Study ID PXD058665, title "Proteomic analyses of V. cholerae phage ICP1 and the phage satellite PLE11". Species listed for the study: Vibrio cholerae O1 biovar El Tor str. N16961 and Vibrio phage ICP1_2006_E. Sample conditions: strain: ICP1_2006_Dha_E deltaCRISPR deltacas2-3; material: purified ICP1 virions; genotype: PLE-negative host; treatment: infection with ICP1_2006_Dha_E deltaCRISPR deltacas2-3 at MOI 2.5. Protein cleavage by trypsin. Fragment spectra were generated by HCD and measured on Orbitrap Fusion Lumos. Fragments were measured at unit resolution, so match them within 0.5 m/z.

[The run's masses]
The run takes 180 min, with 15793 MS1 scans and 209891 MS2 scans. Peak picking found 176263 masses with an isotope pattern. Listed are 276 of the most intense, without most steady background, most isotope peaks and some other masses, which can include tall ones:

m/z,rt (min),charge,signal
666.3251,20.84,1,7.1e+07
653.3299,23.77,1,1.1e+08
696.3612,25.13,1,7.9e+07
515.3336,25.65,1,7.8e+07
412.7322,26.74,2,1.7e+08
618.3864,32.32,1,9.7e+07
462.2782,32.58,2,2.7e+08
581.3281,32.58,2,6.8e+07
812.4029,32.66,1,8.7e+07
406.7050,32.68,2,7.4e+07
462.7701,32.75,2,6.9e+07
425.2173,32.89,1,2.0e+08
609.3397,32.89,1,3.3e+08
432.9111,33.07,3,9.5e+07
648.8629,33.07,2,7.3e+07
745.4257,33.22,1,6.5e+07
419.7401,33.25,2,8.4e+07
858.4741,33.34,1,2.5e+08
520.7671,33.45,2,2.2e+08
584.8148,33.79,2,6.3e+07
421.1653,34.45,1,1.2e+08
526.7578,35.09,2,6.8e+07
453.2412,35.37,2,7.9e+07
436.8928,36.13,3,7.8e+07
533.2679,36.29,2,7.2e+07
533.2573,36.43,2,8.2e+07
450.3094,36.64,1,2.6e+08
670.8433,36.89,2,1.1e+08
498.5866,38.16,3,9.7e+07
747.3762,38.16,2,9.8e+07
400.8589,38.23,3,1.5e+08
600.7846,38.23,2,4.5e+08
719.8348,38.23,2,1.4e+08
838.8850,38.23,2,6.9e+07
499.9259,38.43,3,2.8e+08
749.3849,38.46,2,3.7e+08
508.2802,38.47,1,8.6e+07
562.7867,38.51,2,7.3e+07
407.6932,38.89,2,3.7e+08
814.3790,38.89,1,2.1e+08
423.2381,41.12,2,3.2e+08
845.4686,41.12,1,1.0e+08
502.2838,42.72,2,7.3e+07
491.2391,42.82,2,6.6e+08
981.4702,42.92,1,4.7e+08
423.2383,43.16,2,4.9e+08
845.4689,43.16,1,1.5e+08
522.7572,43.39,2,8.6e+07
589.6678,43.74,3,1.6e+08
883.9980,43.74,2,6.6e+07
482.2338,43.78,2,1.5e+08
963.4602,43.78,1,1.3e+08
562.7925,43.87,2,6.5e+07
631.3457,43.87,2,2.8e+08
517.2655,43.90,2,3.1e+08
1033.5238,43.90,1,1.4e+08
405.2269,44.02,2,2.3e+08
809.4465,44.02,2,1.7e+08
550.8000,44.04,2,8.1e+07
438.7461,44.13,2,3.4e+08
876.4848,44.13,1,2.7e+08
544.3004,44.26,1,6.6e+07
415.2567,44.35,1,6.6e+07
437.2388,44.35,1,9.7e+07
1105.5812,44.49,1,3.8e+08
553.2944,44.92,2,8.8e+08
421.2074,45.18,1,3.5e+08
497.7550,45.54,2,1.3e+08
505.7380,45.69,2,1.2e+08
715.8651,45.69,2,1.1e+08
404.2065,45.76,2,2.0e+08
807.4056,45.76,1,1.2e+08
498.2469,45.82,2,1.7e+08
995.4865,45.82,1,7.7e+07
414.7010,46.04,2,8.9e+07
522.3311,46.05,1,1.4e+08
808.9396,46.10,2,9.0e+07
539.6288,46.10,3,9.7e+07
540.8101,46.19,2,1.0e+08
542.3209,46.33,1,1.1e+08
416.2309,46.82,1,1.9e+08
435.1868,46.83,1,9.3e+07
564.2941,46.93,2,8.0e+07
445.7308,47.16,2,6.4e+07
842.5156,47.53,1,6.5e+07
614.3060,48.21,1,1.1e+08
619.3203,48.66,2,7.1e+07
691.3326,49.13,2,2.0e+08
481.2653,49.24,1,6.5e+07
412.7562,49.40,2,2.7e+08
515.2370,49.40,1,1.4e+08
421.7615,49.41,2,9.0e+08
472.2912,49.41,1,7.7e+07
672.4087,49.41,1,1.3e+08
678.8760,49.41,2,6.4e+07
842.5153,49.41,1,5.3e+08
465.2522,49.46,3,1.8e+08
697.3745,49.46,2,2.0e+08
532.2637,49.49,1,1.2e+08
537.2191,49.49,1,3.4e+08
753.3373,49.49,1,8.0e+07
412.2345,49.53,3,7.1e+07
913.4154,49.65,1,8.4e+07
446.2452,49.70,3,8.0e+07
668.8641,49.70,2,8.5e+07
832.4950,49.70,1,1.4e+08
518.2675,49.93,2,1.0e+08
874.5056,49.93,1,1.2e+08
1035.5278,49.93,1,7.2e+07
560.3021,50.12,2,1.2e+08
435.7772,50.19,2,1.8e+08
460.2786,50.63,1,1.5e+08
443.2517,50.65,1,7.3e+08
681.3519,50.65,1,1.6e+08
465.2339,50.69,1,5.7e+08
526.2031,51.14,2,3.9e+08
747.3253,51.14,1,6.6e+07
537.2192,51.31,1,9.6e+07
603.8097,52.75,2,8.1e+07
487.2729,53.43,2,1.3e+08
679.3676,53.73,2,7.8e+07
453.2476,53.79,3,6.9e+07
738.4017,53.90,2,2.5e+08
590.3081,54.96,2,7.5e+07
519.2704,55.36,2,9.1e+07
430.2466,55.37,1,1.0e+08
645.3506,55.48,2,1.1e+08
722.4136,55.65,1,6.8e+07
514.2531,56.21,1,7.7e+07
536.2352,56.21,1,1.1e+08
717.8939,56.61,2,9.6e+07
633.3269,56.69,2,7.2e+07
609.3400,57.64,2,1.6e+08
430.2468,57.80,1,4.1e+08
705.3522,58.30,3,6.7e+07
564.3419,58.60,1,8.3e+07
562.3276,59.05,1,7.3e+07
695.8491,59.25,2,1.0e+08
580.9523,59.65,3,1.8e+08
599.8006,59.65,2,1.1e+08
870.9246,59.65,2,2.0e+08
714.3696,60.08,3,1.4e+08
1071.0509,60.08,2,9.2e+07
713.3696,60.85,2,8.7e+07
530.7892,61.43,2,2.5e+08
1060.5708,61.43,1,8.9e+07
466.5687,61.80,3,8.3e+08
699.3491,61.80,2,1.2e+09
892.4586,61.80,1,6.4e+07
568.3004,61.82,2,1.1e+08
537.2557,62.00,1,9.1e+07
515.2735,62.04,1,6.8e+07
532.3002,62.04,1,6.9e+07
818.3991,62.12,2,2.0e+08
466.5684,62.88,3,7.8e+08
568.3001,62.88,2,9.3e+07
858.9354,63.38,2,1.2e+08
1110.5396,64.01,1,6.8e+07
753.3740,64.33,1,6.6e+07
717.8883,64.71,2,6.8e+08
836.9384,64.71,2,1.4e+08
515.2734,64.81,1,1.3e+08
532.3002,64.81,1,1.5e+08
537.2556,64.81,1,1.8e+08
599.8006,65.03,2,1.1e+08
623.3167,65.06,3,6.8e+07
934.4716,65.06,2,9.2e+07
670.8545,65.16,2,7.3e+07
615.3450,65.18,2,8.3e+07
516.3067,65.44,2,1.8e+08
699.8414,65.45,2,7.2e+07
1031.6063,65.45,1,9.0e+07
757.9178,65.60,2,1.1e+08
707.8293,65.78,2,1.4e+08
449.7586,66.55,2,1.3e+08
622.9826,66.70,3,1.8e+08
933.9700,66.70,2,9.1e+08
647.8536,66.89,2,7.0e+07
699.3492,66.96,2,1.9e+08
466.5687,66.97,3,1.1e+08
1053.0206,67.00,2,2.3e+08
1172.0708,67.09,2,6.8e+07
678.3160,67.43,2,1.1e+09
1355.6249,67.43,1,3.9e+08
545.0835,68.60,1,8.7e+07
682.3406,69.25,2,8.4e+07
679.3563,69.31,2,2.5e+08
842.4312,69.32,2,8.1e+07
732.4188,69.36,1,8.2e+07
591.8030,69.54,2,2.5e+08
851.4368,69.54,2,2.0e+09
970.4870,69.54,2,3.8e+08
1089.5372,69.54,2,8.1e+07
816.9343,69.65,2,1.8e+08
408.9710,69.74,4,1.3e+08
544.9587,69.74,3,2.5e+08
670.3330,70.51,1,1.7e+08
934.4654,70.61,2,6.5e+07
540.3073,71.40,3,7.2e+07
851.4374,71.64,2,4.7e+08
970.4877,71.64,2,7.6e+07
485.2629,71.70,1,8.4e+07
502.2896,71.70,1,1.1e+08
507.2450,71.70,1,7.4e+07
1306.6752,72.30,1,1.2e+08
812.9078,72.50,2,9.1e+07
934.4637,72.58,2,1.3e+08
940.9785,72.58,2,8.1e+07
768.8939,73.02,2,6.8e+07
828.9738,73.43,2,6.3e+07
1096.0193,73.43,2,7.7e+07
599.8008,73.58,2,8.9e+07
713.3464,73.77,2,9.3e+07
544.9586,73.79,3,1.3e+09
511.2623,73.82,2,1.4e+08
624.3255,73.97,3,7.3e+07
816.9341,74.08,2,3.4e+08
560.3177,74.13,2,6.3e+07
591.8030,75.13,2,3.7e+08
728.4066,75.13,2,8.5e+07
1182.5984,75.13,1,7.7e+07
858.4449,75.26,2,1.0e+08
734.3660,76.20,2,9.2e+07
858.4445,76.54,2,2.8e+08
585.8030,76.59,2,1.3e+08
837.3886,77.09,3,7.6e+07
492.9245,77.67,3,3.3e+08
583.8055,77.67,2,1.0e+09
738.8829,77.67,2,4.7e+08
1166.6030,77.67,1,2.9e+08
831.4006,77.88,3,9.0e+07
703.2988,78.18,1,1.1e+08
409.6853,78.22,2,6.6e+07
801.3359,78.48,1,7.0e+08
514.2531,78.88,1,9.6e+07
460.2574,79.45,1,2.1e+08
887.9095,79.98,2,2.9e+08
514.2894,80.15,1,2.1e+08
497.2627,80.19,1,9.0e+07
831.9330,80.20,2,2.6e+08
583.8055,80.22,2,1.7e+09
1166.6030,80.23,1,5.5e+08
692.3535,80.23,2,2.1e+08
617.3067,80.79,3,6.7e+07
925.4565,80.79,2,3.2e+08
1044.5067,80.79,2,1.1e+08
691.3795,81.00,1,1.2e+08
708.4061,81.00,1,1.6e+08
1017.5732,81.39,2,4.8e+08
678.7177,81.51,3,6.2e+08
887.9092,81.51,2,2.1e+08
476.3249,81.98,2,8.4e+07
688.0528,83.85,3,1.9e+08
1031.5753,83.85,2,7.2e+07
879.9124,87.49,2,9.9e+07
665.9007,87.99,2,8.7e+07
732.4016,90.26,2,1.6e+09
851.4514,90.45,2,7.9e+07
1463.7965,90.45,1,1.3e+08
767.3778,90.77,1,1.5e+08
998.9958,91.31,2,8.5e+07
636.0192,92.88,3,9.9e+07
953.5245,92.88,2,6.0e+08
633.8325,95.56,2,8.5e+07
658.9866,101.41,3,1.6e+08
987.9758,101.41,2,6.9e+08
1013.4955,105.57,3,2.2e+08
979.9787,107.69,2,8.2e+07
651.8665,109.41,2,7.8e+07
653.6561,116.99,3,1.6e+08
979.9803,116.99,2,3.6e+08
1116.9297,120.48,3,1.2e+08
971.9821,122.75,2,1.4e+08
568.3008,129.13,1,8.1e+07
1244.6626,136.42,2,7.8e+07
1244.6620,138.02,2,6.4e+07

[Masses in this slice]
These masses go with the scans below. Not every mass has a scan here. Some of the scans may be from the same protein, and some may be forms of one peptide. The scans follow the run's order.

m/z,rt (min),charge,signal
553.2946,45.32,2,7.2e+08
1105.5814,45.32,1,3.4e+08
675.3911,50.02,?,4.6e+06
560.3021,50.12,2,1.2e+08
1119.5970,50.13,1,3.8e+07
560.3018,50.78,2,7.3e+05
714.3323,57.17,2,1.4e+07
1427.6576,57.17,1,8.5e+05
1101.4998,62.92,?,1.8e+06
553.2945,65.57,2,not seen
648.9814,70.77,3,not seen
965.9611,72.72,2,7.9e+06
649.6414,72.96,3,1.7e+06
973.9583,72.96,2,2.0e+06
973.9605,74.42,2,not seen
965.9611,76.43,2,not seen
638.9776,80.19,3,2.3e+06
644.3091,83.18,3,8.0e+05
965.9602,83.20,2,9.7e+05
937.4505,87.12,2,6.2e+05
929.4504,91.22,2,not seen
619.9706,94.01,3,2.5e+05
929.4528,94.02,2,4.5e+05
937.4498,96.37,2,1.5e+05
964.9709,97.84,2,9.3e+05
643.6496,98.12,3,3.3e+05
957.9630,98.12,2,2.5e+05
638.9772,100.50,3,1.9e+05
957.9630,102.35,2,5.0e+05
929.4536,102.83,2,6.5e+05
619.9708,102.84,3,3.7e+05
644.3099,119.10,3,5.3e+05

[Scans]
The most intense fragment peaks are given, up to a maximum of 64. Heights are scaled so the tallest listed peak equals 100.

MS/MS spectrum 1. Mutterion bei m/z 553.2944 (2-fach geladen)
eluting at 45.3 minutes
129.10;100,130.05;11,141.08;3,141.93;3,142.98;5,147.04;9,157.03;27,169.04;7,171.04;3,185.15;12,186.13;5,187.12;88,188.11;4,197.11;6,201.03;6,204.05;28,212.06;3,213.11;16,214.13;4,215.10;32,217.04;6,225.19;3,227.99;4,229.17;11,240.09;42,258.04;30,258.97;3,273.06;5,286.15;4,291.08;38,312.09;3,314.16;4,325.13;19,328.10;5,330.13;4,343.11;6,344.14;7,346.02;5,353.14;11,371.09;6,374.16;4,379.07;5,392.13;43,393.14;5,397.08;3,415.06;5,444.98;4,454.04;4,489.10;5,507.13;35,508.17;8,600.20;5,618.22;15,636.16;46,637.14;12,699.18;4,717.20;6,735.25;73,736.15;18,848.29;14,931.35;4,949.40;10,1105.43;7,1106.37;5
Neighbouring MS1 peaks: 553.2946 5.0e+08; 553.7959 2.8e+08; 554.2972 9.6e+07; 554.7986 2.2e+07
Call: GVTLVEDTSGK, probability 99%
Source protein: Putative major head protein (ORF122, F1D1E5, Vibrio phage ICP1)
Peak identities: a2 129.10, y1 147.04, b2 157.03, y2 204.05, b3-H2O 240.09, b3 258.04, y3-H2O 273.06, y3 291.08, a4 343.11, b4-H2O 353.14, b4 371.09, y4-H2O 374.16, y4 392.13, y4 isotope 393.14, y5-H2O 489.10, y5 507.13, y5 isotope 508.17, y6-H2O 618.22, y6 636.16, y6 isotope 637.14, y7-H2O 717.20, y7 735.25, y7 isotope 736.15, y8 848.29, y9 949.40

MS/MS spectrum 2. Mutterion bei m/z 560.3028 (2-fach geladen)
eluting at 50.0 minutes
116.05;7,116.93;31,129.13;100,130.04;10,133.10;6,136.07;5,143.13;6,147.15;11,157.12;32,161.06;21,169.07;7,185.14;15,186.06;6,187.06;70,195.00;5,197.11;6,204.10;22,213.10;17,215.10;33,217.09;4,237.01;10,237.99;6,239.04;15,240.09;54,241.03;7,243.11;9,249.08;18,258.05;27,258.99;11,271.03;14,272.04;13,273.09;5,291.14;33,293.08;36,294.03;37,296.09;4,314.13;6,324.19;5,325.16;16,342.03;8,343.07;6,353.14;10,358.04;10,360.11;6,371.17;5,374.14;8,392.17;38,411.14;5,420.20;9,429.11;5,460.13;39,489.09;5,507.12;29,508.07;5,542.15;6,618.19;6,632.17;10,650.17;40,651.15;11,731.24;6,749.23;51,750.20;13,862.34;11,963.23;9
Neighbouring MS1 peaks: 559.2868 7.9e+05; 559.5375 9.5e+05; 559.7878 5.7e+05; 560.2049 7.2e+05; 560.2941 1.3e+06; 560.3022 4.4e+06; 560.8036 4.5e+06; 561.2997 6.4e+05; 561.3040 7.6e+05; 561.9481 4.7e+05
Against scan 1, this peptide measures about 14.02 Da heavier. The peaks in common include scan 1's b2, b3, b4, y1, y2, y3, y4 and y5. Moved by the same mass: that scan's y6 to 650.17, y7 to 749.23, y8 to 862.34.
Call: GVTLVE[+14.0157]DTSGK, probability 90%
Source protein: Putative major head protein (ORF122, F1D1E5, Vibrio phage ICP1)
Peak identities: a2 or y1-H2O 129.13, y1 147.15, b2 157.12, y2-NH3 187.06, y2 204.10, b3-H2O 240.09, b3 258.05, y3 291.14, b4-H2O 353.14, b4 371.17, y4-H2O 374.14, y4 392.17, y5-H2O 489.09, y5 507.12, y5 isotope 508.07, y6-H2O 632.17, y6 650.17, y6 isotope 651.15, y7-H2O 731.24, y7 749.23, y7 isotope 750.20, y8 862.34

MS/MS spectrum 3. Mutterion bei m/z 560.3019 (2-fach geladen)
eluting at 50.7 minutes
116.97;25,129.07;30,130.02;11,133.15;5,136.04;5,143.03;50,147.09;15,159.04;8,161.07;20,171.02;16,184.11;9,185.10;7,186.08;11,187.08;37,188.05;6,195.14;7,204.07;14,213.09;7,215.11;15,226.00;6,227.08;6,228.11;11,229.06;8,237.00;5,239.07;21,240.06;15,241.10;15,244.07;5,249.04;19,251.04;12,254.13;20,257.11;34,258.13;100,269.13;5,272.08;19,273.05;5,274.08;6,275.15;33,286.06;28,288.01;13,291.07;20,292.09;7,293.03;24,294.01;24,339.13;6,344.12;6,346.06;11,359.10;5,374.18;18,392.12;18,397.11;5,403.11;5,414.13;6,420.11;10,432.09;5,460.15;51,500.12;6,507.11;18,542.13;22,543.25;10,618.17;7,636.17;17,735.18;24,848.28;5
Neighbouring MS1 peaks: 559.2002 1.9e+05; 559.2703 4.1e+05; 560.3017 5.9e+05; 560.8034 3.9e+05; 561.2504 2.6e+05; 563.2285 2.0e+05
Call: no confident match

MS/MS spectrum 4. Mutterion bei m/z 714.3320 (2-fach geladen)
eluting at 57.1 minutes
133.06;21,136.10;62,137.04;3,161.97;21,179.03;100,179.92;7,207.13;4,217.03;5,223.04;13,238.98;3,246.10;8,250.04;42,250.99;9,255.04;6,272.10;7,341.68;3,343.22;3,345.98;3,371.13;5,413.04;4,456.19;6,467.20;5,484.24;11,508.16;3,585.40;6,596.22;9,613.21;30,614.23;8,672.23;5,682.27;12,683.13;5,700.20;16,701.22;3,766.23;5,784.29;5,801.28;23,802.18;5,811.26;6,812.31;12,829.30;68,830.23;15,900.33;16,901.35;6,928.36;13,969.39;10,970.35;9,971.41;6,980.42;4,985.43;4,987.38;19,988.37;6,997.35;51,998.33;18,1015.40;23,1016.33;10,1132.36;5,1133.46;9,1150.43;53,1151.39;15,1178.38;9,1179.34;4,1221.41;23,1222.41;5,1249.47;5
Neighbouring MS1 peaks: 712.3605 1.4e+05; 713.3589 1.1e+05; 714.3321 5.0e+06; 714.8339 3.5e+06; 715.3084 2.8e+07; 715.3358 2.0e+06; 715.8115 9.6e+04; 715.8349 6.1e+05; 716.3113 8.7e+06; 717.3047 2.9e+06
Call: RDVIESEVSYAC[+57.0215], probability 99%
Source protein: Putative major head protein (ORF122, F1D1E5, Vibrio phage ICP1)
Peak identities: Y immonium 136.10, y1-NH3 161.97, y1 179.03, y2 250.04, b2-NH3 255.04, b2 272.10, a3 343.22, b3 371.13, y3 413.04, a4 456.19, b4-NH3 467.20, b4 484.24, b9++ 508.16, b5-NH3 596.22, b5 613.21, b5 isotope 614.23, a6 672.23, b6-H2O 682.27, b6-H2O isotope 683.13, b6 700.20, b6 isotope 701.22, a7 801.28, b7-H2O 811.26, b7-NH3 812.31, b7 829.30, b7 isotope 830.23, b8 928.36, a9 987.38, b9-H2O 997.35, b9 1015.40, b9 isotope 1016.33, a10 1150.43, b10 1178.38, b10 isotope 1179.34, b11 1249.47

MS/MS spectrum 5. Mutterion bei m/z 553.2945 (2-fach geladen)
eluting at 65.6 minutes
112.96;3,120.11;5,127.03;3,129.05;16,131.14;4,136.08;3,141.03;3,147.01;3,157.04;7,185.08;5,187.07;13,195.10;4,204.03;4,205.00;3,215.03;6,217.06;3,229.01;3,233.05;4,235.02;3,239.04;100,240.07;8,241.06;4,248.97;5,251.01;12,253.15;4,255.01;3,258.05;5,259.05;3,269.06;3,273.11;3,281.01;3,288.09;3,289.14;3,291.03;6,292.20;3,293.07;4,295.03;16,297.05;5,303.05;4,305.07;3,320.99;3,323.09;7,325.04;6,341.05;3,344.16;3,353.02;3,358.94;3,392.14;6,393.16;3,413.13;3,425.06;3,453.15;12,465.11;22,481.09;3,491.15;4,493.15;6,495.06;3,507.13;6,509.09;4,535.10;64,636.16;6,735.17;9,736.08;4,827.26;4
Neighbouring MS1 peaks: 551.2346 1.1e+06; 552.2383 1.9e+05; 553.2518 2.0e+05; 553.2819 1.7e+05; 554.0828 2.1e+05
The same precursor as scan 1, but 20 min later. The peaks in common include that scan's b3, y1, y2, y3, y4, y5, y6 and y7.
Call: GVTLVEDTSGK, probability 99%
Source protein: Putative major head protein (ORF122, F1D1E5, Vibrio phage ICP1)
Peak identities: a2 or y1-H2O 129.05, y1 147.01, b2 157.04, y2-NH3 187.07, y2 204.03, b3 258.05, y3 291.03, b4-H2O 353.02, y4 392.14, b5-NH3 453.15, y5 507.13, y6 636.16, y7 735.17, y7 isotope 736.08

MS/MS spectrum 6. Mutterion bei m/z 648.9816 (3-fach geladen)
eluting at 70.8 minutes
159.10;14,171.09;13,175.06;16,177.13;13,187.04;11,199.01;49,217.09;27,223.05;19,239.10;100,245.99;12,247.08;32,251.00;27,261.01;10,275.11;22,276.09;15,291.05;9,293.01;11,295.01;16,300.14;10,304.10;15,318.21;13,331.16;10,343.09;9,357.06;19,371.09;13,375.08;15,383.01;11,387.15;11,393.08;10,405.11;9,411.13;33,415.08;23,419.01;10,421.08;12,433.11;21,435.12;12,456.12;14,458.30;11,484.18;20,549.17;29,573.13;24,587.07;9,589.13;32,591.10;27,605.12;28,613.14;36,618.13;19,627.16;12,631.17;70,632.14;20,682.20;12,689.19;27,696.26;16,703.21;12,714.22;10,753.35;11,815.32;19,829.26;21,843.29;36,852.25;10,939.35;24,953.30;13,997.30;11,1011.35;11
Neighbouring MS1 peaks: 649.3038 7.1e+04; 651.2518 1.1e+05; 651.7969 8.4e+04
Call: RDVIE[+14.0157]SEVSYAC[+57.0215]M[+15.9949]VTR, probability 75% / RDVIESE[+14.0157]VSYAC[+57.0215]M[+15.9949]VTR, probability 10%
The site of the modification is ambiguous.
Source protein: Putative major head protein (ORF122, F1D1E5, Vibrio phage ICP1)
Peak identities (best match): y1 175.06, b3 371.09, y3 375.08, b4 484.18, b5 627.16, y5 682.20, b6 714.22, y6 753.35, b7 843.29

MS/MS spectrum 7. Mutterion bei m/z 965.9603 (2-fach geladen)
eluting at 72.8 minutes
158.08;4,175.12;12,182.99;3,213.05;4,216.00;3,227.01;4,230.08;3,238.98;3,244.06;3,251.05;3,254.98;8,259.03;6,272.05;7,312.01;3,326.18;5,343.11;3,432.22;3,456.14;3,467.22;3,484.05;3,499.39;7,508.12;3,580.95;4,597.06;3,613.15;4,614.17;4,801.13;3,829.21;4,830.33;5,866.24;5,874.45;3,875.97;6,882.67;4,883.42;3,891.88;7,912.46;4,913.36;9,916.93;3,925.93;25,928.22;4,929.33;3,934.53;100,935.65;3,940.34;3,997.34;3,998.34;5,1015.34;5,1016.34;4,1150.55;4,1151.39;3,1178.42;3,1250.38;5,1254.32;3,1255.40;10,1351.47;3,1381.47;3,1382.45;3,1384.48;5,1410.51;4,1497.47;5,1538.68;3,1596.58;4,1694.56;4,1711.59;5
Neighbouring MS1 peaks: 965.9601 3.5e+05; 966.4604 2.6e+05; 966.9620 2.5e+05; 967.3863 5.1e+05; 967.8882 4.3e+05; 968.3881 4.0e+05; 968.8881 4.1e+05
Relative to scan 4, this peptide measures about 503.26 Da heavier. The peaks in common include scan 4's b2, b4, b5, b7, b8, b9 and b10.
Call: RDVIESEVSYAC[+57.0215]M[+15.9949]VTR, probability 99%
Source protein: Putative major head protein (ORF122, F1D1E5, Vibrio phage ICP1)
Peak identities: y1-NH3 158.08, y1 175.12, a2 244.06, b2-NH3 254.98, y2-NH3 259.03, b2 272.05, a3 343.11, a4 456.14, b4-NH3 467.22, b4 484.05, b5 613.15, b7 829.21, y14++ 830.33, b8 928.22, b9-H2O 997.34, b9-NH3 998.34, b9 1015.34, b9 isotope 1016.34, a10 1150.55, b10 1178.42, b13-H2O 1538.68

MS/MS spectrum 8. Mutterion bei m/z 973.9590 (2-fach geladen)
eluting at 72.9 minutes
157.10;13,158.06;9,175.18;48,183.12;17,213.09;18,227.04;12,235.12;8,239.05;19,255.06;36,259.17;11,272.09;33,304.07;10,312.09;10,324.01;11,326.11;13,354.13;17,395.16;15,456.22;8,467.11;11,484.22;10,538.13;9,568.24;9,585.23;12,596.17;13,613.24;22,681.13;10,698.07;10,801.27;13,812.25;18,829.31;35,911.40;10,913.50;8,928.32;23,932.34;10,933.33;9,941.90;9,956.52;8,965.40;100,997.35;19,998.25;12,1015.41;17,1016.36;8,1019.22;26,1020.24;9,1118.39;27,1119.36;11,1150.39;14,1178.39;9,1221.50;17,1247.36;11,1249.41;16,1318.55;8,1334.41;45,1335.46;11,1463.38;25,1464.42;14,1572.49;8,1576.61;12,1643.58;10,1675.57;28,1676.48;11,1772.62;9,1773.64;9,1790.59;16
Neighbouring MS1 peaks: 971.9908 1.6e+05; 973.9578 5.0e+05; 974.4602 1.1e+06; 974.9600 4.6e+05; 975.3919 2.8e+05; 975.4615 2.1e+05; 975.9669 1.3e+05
Against scan 7, the neutral mass is about 16.00 Da heavier. The peaks in common include that scan's b2, b4, b5, b7, b8, b9, b10 and y1.
Call: RDVIESEVSYAC[+57.0215]M[+31.9898]VTR, probability 90%
Source protein: Putative major head protein (ORF122, F1D1E5, Vibrio phage ICP1)
Peak identities: y1-H2O 157.10, y1 175.18, b2-NH3 255.06, b2 272.09, b3-NH3 354.13, a4 456.22, b4-NH3 467.11, b4 484.22, y4 538.13, a5 585.23, b5-NH3 596.17, b5 613.24, y5-NH3 681.13, y5 698.07, a7 801.27, b7-NH3 812.25, b7 829.31, b8-NH3 911.40, b8 928.32, y7 932.34, b9-H2O 997.35, b9-H2O isotope 998.25, b9 1015.41, b9 isotope 1016.36, y8 1019.22, y8 isotope 1020.24, y9 1118.39, y9 isotope 1119.36, b10 1178.39, a11 1221.50, y10 1247.36, b11 1249.41, y11 1334.41, y11 isotope 1335.46, y12 1463.38, y12 isotope 1464.42, b13 1572.49, y13 1576.61, y14 1675.57, y14 isotope 1676.48, b15 1772.62, b15 isotope 1773.64, y15 1790.59

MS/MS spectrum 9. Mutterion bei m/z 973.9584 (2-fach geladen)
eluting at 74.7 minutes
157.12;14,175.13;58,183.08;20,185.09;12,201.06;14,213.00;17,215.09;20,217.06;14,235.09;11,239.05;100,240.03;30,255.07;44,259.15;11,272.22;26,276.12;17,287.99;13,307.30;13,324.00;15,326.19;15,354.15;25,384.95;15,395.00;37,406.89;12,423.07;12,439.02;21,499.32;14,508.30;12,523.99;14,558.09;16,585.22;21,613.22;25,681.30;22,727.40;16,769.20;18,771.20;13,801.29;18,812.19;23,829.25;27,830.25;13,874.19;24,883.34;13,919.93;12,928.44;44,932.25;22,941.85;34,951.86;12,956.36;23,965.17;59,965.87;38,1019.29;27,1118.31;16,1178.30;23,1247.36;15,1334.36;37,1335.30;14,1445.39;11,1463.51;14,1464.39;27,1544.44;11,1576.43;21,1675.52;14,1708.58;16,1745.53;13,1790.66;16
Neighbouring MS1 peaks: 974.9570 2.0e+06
Call: not identified

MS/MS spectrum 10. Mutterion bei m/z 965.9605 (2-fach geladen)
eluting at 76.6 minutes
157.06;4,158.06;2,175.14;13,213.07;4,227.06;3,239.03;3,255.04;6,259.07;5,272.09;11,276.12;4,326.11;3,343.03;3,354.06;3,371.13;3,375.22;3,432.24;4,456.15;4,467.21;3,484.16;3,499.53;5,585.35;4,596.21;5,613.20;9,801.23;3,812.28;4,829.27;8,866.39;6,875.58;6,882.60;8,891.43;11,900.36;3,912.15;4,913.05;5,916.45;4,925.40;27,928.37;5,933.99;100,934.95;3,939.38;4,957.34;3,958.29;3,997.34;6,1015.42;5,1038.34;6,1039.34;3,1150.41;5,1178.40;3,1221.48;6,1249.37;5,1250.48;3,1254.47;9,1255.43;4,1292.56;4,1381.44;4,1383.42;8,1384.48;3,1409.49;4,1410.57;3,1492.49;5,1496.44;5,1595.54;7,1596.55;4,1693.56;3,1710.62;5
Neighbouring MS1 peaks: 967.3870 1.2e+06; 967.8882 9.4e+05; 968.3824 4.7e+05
Same precursor as scan 7, but 4 min later. The peaks in common include scan 7's b2, b4, b5, b7, b8, b9, b10 and y1.
Call: RDVIESEVSYAC[+57.0215]M[+15.9949]VTR, probability 99%
Source protein: Putative major head protein (ORF122, F1D1E5, Vibrio phage ICP1)
Peak identities: y1-H2O 157.06, y1 175.14, b2-NH3 255.04, y2-NH3 259.07, b2 272.09, y2 276.12, a3 343.03, b3-NH3 354.06, b3 371.13, y3 375.22, a4 456.15, b4-NH3 467.21, b4 484.16, a5 585.35, b5-NH3 596.21, b5 613.20, a7 801.23, b7-NH3 812.28, b7 829.27, a8 900.36, y7 916.45, b8 928.37, b9-H2O 997.34, b9 1015.42, b10 1178.40, a11 1221.48, b11 1249.37, b11 isotope 1250.48, b12 1409.49, b12 isotope 1410.57

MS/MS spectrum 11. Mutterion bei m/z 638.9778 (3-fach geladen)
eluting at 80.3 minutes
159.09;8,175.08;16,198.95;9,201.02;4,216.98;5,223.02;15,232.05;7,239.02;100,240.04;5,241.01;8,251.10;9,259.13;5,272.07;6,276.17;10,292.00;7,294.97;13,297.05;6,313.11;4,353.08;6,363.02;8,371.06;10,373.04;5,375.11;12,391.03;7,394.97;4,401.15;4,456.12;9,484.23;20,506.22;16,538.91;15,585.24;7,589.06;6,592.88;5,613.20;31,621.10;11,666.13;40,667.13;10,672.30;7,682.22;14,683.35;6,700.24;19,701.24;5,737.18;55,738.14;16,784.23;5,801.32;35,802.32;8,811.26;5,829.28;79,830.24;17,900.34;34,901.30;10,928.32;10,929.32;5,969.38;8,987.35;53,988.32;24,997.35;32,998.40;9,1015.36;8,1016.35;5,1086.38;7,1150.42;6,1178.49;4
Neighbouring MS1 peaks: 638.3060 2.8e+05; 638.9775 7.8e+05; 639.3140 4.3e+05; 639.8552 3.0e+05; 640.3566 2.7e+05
Compared with scan 7, the neutral mass is about 15.99 Da lighter. The peaks in common include that scan's b2, b4, b5, b7, b8, b9, b10 and y1.
Call: RDVIESEVSYAC[+57.0215]MVTR, probability 99%
Source protein: Putative major head protein (ORF122, F1D1E5, Vibrio phage ICP1)
Peak identities: y1 175.08, y2-NH3 259.13, b2 272.07, y2 276.17, b3-H2O 353.08, b3 371.06, y3 375.11, b4 484.23, y4 506.22, a5 585.24, b5 613.20, y5 666.13, y5 isotope 667.13, a6 672.30, b6-H2O 682.22, b6-H2O isotope 683.35, b6 700.24, b6 isotope 701.24, y6 737.18, y6 isotope 738.14, a7 801.32, b7 829.28, b7 isotope 830.24, y7 900.34, y7 isotope 901.30, b8 928.32, b8 isotope 929.32, y8 987.35, y8 isotope 988.32, b9-H2O 997.35, b9-H2O isotope 998.40, b9 1015.36, b9 isotope 1016.35, y9 1086.38, b10 1178.49

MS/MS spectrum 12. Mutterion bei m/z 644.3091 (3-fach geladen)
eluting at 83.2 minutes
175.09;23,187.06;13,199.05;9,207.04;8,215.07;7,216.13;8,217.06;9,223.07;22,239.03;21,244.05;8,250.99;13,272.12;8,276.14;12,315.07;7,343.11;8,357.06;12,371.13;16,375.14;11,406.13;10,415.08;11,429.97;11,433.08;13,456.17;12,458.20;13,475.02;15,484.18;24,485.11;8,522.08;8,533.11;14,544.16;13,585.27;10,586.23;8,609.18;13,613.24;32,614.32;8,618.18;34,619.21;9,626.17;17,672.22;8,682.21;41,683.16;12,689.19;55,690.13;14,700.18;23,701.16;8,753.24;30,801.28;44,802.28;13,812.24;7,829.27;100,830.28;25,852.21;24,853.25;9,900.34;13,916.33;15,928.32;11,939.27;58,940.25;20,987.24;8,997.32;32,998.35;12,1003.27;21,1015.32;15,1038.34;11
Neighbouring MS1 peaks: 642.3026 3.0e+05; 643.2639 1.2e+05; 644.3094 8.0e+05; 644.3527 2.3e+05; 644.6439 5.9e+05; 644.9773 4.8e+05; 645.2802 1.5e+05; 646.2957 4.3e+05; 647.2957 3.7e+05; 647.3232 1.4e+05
Same neutral mass as scan 7, at another charge, but 10 min later. The peaks in common include that scan's b2, b4, b5, b7, b8, b9 and y1.
Call: RDVIESEVSYAC[+57.0215]M[+15.9949]VTR, probability 99%
Source protein: Putative major head protein (ORF122, F1D1E5, Vibrio phage ICP1)
Peak identities: y1 175.09, a2 244.05, b2 272.12, y2 276.14, a3 343.11, b3 371.13, y3 375.14, b7++ 415.08, b4 484.18, b4 isotope 485.11, y4 522.08, a5 585.27, b5 613.24, b5 isotope 614.32, a6 672.22, y5 682.21, y5 isotope 683.16, b6 700.18, b6 isotope 701.16, y6 753.24, a7 801.28, b7-NH3 812.24, b7 829.27, y7 916.33, b8 928.32, y8 1003.27, b9 1015.32

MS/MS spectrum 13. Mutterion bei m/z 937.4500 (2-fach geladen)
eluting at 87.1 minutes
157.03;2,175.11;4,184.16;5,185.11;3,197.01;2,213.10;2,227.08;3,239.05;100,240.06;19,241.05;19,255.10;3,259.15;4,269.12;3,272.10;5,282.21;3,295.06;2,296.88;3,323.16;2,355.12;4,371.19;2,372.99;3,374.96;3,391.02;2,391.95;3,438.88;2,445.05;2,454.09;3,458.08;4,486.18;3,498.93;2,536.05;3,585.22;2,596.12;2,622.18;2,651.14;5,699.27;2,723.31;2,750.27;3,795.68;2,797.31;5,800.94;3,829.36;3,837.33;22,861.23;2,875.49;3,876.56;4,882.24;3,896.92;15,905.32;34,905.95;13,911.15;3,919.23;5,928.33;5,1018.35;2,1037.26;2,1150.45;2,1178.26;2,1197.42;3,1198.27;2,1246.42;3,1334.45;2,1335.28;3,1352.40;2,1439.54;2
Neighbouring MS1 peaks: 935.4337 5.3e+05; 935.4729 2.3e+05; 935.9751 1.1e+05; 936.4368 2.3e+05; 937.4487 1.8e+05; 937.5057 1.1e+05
Compared with scan 12, the neutral mass is about 57.02 Da lighter. Recurring here: that scan's b2, b3, b7 and y1.
Call: RDVIESEVSYACM[+15.9949]VTR, probability 90%
Source protein: Putative major head protein (ORF122, F1D1E5, Vibrio phage ICP1)
Peak identities: y1-H2O 157.03, y1 175.11, b2-NH3 255.10, y2-NH3 259.15, b2 272.10, b3 371.19, a5 585.22, b5-NH3 596.12, b7 829.36, b12-H2O 1334.45, b12 1352.40

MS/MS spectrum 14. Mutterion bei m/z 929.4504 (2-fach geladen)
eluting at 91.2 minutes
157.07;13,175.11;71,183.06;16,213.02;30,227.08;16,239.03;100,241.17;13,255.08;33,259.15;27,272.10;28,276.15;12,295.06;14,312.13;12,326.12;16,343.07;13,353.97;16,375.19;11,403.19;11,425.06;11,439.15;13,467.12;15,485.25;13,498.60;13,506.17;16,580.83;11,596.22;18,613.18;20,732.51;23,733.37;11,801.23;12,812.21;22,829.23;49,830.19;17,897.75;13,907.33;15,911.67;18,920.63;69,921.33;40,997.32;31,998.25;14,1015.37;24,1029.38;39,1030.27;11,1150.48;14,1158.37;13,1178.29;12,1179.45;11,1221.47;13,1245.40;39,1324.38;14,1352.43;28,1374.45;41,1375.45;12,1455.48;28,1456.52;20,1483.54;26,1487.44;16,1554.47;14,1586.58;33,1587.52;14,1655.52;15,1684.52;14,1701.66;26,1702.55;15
Compared with scan 11, the neutral mass is about 57.03 Da lighter. Recurring here: scan 11's b2, b5, b7, b9, y1, y2, y3 and y4. Moved by the same mass: scan 11's y9 to 1029.38.
Call: RDVIESEVSYACMVTR, probability 99%
Source protein: Putative major head protein (ORF122, F1D1E5, Vibrio phage ICP1)
Peak identities: y1-H2O 157.07, y1 175.11, b2-NH3 255.08, b2 272.10, y2 276.15, a3 343.07, b3-NH3 353.97, y3 375.19, b4-NH3 467.12, y4 506.17, b5-NH3 596.22, b5 613.18, a7 801.23, b7-NH3 812.21, b7 829.23, b7 isotope 830.19, precursor-H2O++ 920.63, precursor-NH3++ 921.33, b9-H2O 997.32, b9-H2O isotope 998.25, b9 1015.37, y9 1029.38, y9 isotope 1030.27, a10 1150.48, y10 1158.37, a11 1221.47, y11 1245.40, b12 1352.43, y12 1374.45, y12 isotope 1375.45, a13 1455.48, b13 1483.54, y13 1487.44, y14 1586.58, y14 isotope 1587.52, y15 1701.66, y15 isotope 1702.55

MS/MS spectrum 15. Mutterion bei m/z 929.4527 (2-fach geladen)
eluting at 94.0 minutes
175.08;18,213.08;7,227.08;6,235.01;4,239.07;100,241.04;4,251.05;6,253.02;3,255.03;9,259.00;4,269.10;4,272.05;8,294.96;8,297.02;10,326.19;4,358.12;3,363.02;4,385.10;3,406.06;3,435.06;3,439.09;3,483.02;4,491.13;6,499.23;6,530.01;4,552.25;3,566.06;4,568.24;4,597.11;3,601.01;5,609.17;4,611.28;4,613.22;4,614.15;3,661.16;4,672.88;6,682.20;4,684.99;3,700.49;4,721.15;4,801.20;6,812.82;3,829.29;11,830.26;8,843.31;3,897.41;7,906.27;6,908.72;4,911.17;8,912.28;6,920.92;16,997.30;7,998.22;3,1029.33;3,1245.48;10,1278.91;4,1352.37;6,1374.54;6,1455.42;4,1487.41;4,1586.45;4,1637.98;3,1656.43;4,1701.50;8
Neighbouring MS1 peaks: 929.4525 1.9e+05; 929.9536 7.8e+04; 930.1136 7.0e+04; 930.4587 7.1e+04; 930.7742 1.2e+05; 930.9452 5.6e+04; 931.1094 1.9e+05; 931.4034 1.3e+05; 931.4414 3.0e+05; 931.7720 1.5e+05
Same precursor as scan 14, but 3 min later. Shared peaks include that scan's b2, b5, b7, y1, y9, y11 and y12.
Call: RDVIESEVSYACMVTR, probability 99%
Source protein: Putative major head protein (ORF122, F1D1E5, Vibrio phage ICP1)
Peak identities: y1 175.08, b2-NH3 255.03, y2-NH3 259.00, b2 272.05, y3-NH3 358.12, y5 609.17, b5 613.22, b6-H2O 682.20, b7 829.29, b7 isotope 830.26, y7 843.31, y9 1029.33, y11 1245.48, y12 1374.54

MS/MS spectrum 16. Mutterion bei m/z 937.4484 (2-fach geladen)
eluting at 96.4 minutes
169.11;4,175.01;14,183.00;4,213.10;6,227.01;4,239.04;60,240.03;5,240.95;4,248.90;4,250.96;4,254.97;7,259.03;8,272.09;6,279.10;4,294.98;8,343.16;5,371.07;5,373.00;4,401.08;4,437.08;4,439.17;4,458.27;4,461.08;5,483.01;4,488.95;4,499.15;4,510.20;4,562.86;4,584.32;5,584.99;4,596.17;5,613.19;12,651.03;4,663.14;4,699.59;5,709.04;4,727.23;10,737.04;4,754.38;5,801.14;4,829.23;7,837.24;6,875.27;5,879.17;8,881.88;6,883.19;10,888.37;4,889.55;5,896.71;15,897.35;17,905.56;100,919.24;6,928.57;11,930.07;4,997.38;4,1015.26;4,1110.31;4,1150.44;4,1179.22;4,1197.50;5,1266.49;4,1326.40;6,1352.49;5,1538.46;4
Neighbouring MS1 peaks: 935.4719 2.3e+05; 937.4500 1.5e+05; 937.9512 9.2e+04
Same precursor as scan 13, but 9 min later. The peaks in common include scan 13's b2, b3, b7, b12 and y1.
Call: RDVIESEVSYACM[+15.9949]VTR, probability 80%
Source protein: Putative major head protein (ORF122, F1D1E5, Vibrio phage ICP1), if the peptide is right
Peak identities: y1 175.01, b2-NH3 254.97, y2-NH3 259.03, b2 272.09, a3 343.16, b3 371.07, b5-NH3 596.17, b5 613.19, b7 829.23, b9-H2O 997.38, b9 1015.26, a10 1150.44, b12 1352.49

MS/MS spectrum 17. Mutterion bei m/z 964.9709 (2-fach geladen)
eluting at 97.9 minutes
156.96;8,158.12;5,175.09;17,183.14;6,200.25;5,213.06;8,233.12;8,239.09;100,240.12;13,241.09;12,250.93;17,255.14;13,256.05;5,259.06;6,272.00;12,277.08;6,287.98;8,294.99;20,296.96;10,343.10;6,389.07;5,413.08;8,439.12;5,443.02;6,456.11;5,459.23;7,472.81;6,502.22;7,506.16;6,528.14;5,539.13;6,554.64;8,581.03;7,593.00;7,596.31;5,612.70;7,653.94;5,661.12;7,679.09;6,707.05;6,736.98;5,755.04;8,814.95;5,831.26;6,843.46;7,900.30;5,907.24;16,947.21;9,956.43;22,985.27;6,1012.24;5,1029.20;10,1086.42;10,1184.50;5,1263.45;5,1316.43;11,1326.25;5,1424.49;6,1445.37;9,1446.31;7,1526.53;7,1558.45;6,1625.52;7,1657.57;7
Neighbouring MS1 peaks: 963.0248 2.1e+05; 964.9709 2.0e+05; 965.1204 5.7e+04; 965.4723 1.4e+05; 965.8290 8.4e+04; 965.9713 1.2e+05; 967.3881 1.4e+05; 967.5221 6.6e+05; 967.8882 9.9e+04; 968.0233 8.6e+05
Relative to scan 11, the neutral mass is about 14.02 Da heavier. Shared peaks include scan 11's b2, y1, y4, y7 and y9. Shifted by that mass: scan 11's b7 to 843.46, b9 to 1029.20.
Call: RDVIESE[+14.0157]VSYAC[+57.0215]MVTR, probability 70% / RDVIE[+14.0157]SEVSYAC[+57.0215]MVTR, probability 20%
The site of the modification is ambiguous.
Source protein: Putative major head protein (ORF122, F1D1E5, Vibrio phage ICP1)
Peak identities (best match): y1-H2O 156.96, y1 175.09, b2-NH3 255.14, y2-NH3 259.06, b2 272.00, a3 343.10, a4 456.11, y4 506.16, b5-NH3 596.31, b7 843.46, y7 900.30, b9-NH3 1012.24, b9 1029.20, y9 1086.42, b11 1263.45, y11 1316.43, y12 1445.37, y12 isotope 1446.31, a13 1526.53, y14 1657.57

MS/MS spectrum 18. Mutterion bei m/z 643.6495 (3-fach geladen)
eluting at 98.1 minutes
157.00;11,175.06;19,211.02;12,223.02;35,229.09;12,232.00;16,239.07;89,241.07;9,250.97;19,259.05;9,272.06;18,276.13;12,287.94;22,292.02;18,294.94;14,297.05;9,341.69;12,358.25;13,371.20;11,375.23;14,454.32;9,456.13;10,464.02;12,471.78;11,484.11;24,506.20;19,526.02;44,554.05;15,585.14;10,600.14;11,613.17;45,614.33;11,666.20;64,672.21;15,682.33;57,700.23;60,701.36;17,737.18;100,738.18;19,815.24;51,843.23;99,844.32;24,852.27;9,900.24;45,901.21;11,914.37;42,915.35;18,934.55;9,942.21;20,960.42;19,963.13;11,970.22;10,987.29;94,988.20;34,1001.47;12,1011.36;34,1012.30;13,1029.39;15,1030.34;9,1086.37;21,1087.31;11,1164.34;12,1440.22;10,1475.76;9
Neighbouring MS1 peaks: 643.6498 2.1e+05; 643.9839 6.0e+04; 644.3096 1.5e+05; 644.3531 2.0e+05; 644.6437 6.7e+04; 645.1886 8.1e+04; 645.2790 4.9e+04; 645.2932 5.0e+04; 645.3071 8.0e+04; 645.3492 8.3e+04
Compared with scan 11, this peptide measures about 14.02 Da heavier. The peaks in common include scan 11's y2, y3, y4, y5, y6, y7, y8 and y9. Moved by the same mass: scan 11's b7 to 843.23, b8 to 942.21, b9 to 1029.39.
Call: RDVIESE[+14.0157]VSYAC[+57.0215]MVTR, probability 90%
Source protein: Putative major head protein (ORF122, F1D1E5, Vibrio phage ICP1)
Peak identities: y1-H2O 157.00, y1 175.06, y2-NH3 259.05, b2 272.06, y2 276.13, b3 371.20, y3 375.23, a4 456.13, b8++ 471.78, b4 484.11, y4 506.20, a5 585.14, b5 613.17, b5 isotope 614.33, y5 666.20, a6 672.21, b6 700.23, b6 isotope 701.36, y6 737.18, y6 isotope 738.18, a7 815.24, b7 843.23, b7 isotope 844.32, y7 900.24, y7 isotope 901.21, b8 942.21, y8-NH3 970.22, y8 987.29, y8 isotope 988.20, b9-H2O 1011.36, b9-H2O isotope 1012.30, b9 1029.39, b9 isotope 1030.34, y9 1086.37, y9 isotope 1087.31

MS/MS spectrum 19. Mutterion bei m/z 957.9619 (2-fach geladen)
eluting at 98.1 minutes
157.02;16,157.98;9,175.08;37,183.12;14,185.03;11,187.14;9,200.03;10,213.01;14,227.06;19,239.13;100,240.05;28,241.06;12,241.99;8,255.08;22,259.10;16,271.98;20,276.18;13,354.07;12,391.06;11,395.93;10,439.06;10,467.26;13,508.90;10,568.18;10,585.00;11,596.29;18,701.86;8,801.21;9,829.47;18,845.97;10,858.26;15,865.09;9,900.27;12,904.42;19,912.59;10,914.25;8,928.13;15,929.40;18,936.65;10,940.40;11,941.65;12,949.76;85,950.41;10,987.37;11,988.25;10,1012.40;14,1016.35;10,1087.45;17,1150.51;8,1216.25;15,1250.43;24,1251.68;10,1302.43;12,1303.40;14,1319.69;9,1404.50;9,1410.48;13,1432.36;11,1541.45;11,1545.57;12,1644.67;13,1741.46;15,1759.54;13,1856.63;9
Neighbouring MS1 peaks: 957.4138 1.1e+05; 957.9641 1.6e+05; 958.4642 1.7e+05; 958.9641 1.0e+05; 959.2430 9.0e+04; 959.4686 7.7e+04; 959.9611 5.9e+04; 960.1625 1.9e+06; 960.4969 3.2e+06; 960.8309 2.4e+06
The same neutral mass as scan 11, at another charge, but 18 min later. Recurring here: scan 11's b2, b7, y1, y2, y7 and y8.
Call: RDVIESEVSYAC[+57.0215]MVTR, probability 90%
Source protein: Putative major head protein (ORF122, F1D1E5, Vibrio phage ICP1)
Peak identities: y1-H2O 157.02, y1 175.08, b2-NH3 255.08, y2-NH3 259.10, b2 271.98, y2 276.18, b3-NH3 354.07, b4-NH3 467.26, b5-NH3 596.29, a7 801.21, b7 829.47, y7 900.27, precursor-NH3++ 949.76, y8 987.37, a10 1150.51, y11 1302.43

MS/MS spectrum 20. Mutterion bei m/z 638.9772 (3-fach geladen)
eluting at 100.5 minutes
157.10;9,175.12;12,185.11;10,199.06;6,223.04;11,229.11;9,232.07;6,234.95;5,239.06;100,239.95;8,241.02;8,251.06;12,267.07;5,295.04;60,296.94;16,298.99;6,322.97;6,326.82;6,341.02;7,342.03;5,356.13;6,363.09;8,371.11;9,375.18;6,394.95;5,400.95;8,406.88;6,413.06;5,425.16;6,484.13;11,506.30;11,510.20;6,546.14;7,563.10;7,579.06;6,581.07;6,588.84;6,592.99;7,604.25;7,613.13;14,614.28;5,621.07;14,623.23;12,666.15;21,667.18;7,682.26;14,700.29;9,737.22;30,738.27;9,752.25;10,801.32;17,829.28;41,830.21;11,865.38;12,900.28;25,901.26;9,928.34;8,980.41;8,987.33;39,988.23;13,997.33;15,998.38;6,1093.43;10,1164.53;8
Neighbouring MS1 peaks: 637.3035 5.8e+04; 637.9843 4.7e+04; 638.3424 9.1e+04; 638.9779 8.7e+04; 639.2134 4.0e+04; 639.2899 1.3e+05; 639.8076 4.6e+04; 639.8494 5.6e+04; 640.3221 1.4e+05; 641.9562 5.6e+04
The same neutral mass as scan 19, in a different charge state, but 2 min later. The peaks in common include scan 19's b7, y1, y7 and y8.
Call: RDVIESEVSYAC[+57.0215]MVTR, probability 99%
Source protein: Putative major head protein (ORF122, F1D1E5, Vibrio phage ICP1)
Peak identities: y1 175.12, b3 371.11, y3 375.18, b4 484.13, y4 506.30, b5 613.13, b5 isotope 614.28, y5 666.15, y5 isotope 667.18, b6-H2O 682.26, b6 700.29, y6 737.22, y6 isotope 738.27, a7 801.32, b7 829.28, b7 isotope 830.21, y7 900.28, y7 isotope 901.26, b8 928.34, y8 987.33, y8 isotope 988.23

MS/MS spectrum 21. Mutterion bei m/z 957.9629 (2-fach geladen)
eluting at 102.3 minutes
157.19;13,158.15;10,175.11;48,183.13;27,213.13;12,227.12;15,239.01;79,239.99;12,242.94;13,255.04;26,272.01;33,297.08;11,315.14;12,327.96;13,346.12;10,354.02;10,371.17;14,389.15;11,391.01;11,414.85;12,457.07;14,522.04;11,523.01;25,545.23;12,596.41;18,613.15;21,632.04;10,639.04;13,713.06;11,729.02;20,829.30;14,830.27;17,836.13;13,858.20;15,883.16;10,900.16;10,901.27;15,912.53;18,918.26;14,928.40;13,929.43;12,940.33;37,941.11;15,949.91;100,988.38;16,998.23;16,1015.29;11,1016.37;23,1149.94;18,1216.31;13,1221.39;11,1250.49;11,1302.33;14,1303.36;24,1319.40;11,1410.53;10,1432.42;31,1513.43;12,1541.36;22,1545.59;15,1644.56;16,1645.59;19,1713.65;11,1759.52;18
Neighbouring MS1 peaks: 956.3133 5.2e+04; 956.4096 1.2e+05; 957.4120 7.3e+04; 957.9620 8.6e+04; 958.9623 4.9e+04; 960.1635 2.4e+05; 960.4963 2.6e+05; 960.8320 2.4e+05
Same neutral mass as scan 11, in a different charge state, but 22 min later. The peaks in common include scan 11's b2, b3, b5, b7, b8, b9, y1 and y7.
Call: RDVIESEVSYAC[+57.0215]MVTR, probability 90%
Source protein: Putative major head protein (ORF122, F1D1E5, Vibrio phage ICP1)
Peak identities: y1 175.11, b2-NH3 255.04, b2 272.01, b3-NH3 354.02, b3 371.17, b5 613.15, b7 829.30, y7 900.16, b8 928.40, precursor-NH3++ 949.91, b9-NH3 998.23, b9 1015.29, y11 1302.33

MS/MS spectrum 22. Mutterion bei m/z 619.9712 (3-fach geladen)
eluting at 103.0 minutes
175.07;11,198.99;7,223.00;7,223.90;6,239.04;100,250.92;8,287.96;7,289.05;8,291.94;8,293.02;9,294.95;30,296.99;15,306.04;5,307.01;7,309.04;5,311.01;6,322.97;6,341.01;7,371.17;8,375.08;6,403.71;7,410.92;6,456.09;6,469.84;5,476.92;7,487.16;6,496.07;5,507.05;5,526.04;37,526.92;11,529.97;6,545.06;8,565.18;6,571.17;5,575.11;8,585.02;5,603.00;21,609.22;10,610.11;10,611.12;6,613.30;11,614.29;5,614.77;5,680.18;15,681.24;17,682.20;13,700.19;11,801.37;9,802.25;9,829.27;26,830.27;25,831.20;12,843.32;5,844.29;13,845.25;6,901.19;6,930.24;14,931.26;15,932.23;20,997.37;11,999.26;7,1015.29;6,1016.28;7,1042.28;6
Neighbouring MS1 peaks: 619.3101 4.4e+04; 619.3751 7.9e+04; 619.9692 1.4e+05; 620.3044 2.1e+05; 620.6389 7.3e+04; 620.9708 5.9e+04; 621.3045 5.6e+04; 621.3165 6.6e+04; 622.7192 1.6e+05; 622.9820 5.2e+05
The same neutral mass as scan 15, in a different charge state, but 9 min later. The peaks in common include that scan's b5, b7, y1, y5 and y7.
Call: RDVIESEVSYACMVTR, probability 99%
Source protein: Putative major head protein (ORF122, F1D1E5, Vibrio phage ICP1)
Peak identities: y1 175.07, b5++ 307.01, b3 371.17, y3 375.08, y5 609.22, b5 613.30, b5 isotope 614.29, y6 680.18, b6 700.19, a7 801.37, b7 829.27, y7 843.32, y8 930.24, b9-H2O 997.37, b9 1015.29

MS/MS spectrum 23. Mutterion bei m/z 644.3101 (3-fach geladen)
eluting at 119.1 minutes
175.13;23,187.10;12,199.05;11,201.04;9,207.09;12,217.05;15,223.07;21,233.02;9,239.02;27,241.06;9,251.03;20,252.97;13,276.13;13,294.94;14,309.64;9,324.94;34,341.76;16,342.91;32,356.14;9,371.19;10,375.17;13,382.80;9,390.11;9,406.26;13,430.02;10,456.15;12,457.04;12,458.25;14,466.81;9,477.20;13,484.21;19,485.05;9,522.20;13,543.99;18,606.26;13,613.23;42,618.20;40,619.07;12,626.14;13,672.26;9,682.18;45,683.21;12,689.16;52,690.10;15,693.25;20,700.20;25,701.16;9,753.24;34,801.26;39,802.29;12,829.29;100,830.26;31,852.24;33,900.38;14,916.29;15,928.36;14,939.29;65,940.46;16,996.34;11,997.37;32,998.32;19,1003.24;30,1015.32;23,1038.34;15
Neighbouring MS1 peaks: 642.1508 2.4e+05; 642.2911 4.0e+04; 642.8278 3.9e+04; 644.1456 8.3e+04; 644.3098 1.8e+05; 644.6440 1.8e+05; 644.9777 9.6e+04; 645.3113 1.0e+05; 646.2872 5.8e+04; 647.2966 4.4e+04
Same neutral mass as scan 10, in a different charge state, but 42 min later. Shared peaks include scan 10's b5, b7, b8, b9, y1, y2, y3 and y7.
Call: RDVIESEVSYAC[+57.0215]M[+15.9949]VTR, probability 99%
Source protein: Putative major head protein (ORF122, F1D1E5, Vibrio phage ICP1)
Peak identities: y1 175.13, y2 276.13, y5++ or b6-H2O++ 341.76, b3 371.19, y3 375.17, b4 484.21, y4 522.20, b5 613.23, a6 672.26, y5 682.18, b6 700.20, b6 isotope 701.16, y6 753.24, a7 801.26, b7 829.29, y7 916.29, b8 928.36, b9-H2O 997.37, b9-H2O isotope 998.32, y8 1003.24, b9 1015.32

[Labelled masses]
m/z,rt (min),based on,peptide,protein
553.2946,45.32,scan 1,GVTLVEDTSGK,ORF122
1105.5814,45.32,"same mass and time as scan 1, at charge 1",GVTLVEDTSGK,ORF122
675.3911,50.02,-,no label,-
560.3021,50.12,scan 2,GVTLVE[+14.0157]DTSGK,ORF122
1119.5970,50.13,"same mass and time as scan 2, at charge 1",GVTLVE[+14.0157]DTSGK,ORF122
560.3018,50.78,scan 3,no label,-
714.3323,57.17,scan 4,RDVIESEVSYAC[+57.0215],ORF122
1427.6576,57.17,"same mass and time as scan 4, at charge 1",RDVIESEVSYAC[+57.0215],ORF122
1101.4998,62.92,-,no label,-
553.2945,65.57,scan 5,GVTLVEDTSGK,ORF122
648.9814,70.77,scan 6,RDVIE[+14.0157]SEVSYAC[+57.0215]M[+15.9949]VTR (site uncertain),ORF122
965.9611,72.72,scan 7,RDVIESEVSYAC[+57.0215]M[+15.9949]VTR,ORF122
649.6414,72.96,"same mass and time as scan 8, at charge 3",RDVIESEVSYAC[+57.0215]M[+31.9898]VTR,ORF122
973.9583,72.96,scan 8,RDVIESEVSYAC[+57.0215]M[+31.9898]VTR,ORF122
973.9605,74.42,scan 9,no label,-
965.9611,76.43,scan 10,RDVIESEVSYAC[+57.0215]M[+15.9949]VTR,ORF122
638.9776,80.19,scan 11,RDVIESEVSYAC[+57.0215]MVTR,ORF122
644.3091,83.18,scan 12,RDVIESEVSYAC[+57.0215]M[+15.9949]VTR,ORF122
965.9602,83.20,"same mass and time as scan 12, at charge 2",RDVIESEVSYAC[+57.0215]M[+15.9949]VTR,ORF122
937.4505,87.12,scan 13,RDVIESEVSYACM[+15.9949]VTR,ORF122
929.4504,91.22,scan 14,RDVIESEVSYACMVTR,ORF122
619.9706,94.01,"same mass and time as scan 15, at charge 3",RDVIESEVSYACMVTR,ORF122
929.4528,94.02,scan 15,RDVIESEVSYACMVTR,ORF122
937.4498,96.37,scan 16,RDVIESEVSYACM[+15.9949]VTR (uncertain),"ORF122, if the peptide is right"
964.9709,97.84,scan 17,RDVIESE[+14.0157]VSYAC[+57.0215]MVTR (site uncertain),ORF122
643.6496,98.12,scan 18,RDVIESE[+14.0157]VSYAC[+57.0215]MVTR,ORF122
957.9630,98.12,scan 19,RDVIESEVSYAC[+57.0215]MVTR,ORF122
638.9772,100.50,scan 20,RDVIESEVSYAC[+57.0215]MVTR,ORF122
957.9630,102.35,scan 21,RDVIESEVSYAC[+57.0215]MVTR,ORF122
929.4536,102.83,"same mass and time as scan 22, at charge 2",RDVIESEVSYACMVTR,ORF122
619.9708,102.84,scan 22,RDVIESEVSYACMVTR,ORF122
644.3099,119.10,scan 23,RDVIESEVSYAC[+57.0215]M[+15.9949]VTR,ORF122

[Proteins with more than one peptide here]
- Scans 1, 2, 4, 5, 6, 7, 8, 10, 11, 12, 13, 14, 15, 17, 18, 19, 20, 21, 22 and 23: 3 peptides of Putative major head protein (ORF122, F1D1E5, Vibrio phage ICP1). These scans cover residues 253-263 and 312-327 of its 339 residues. Scan 16 may belong here too.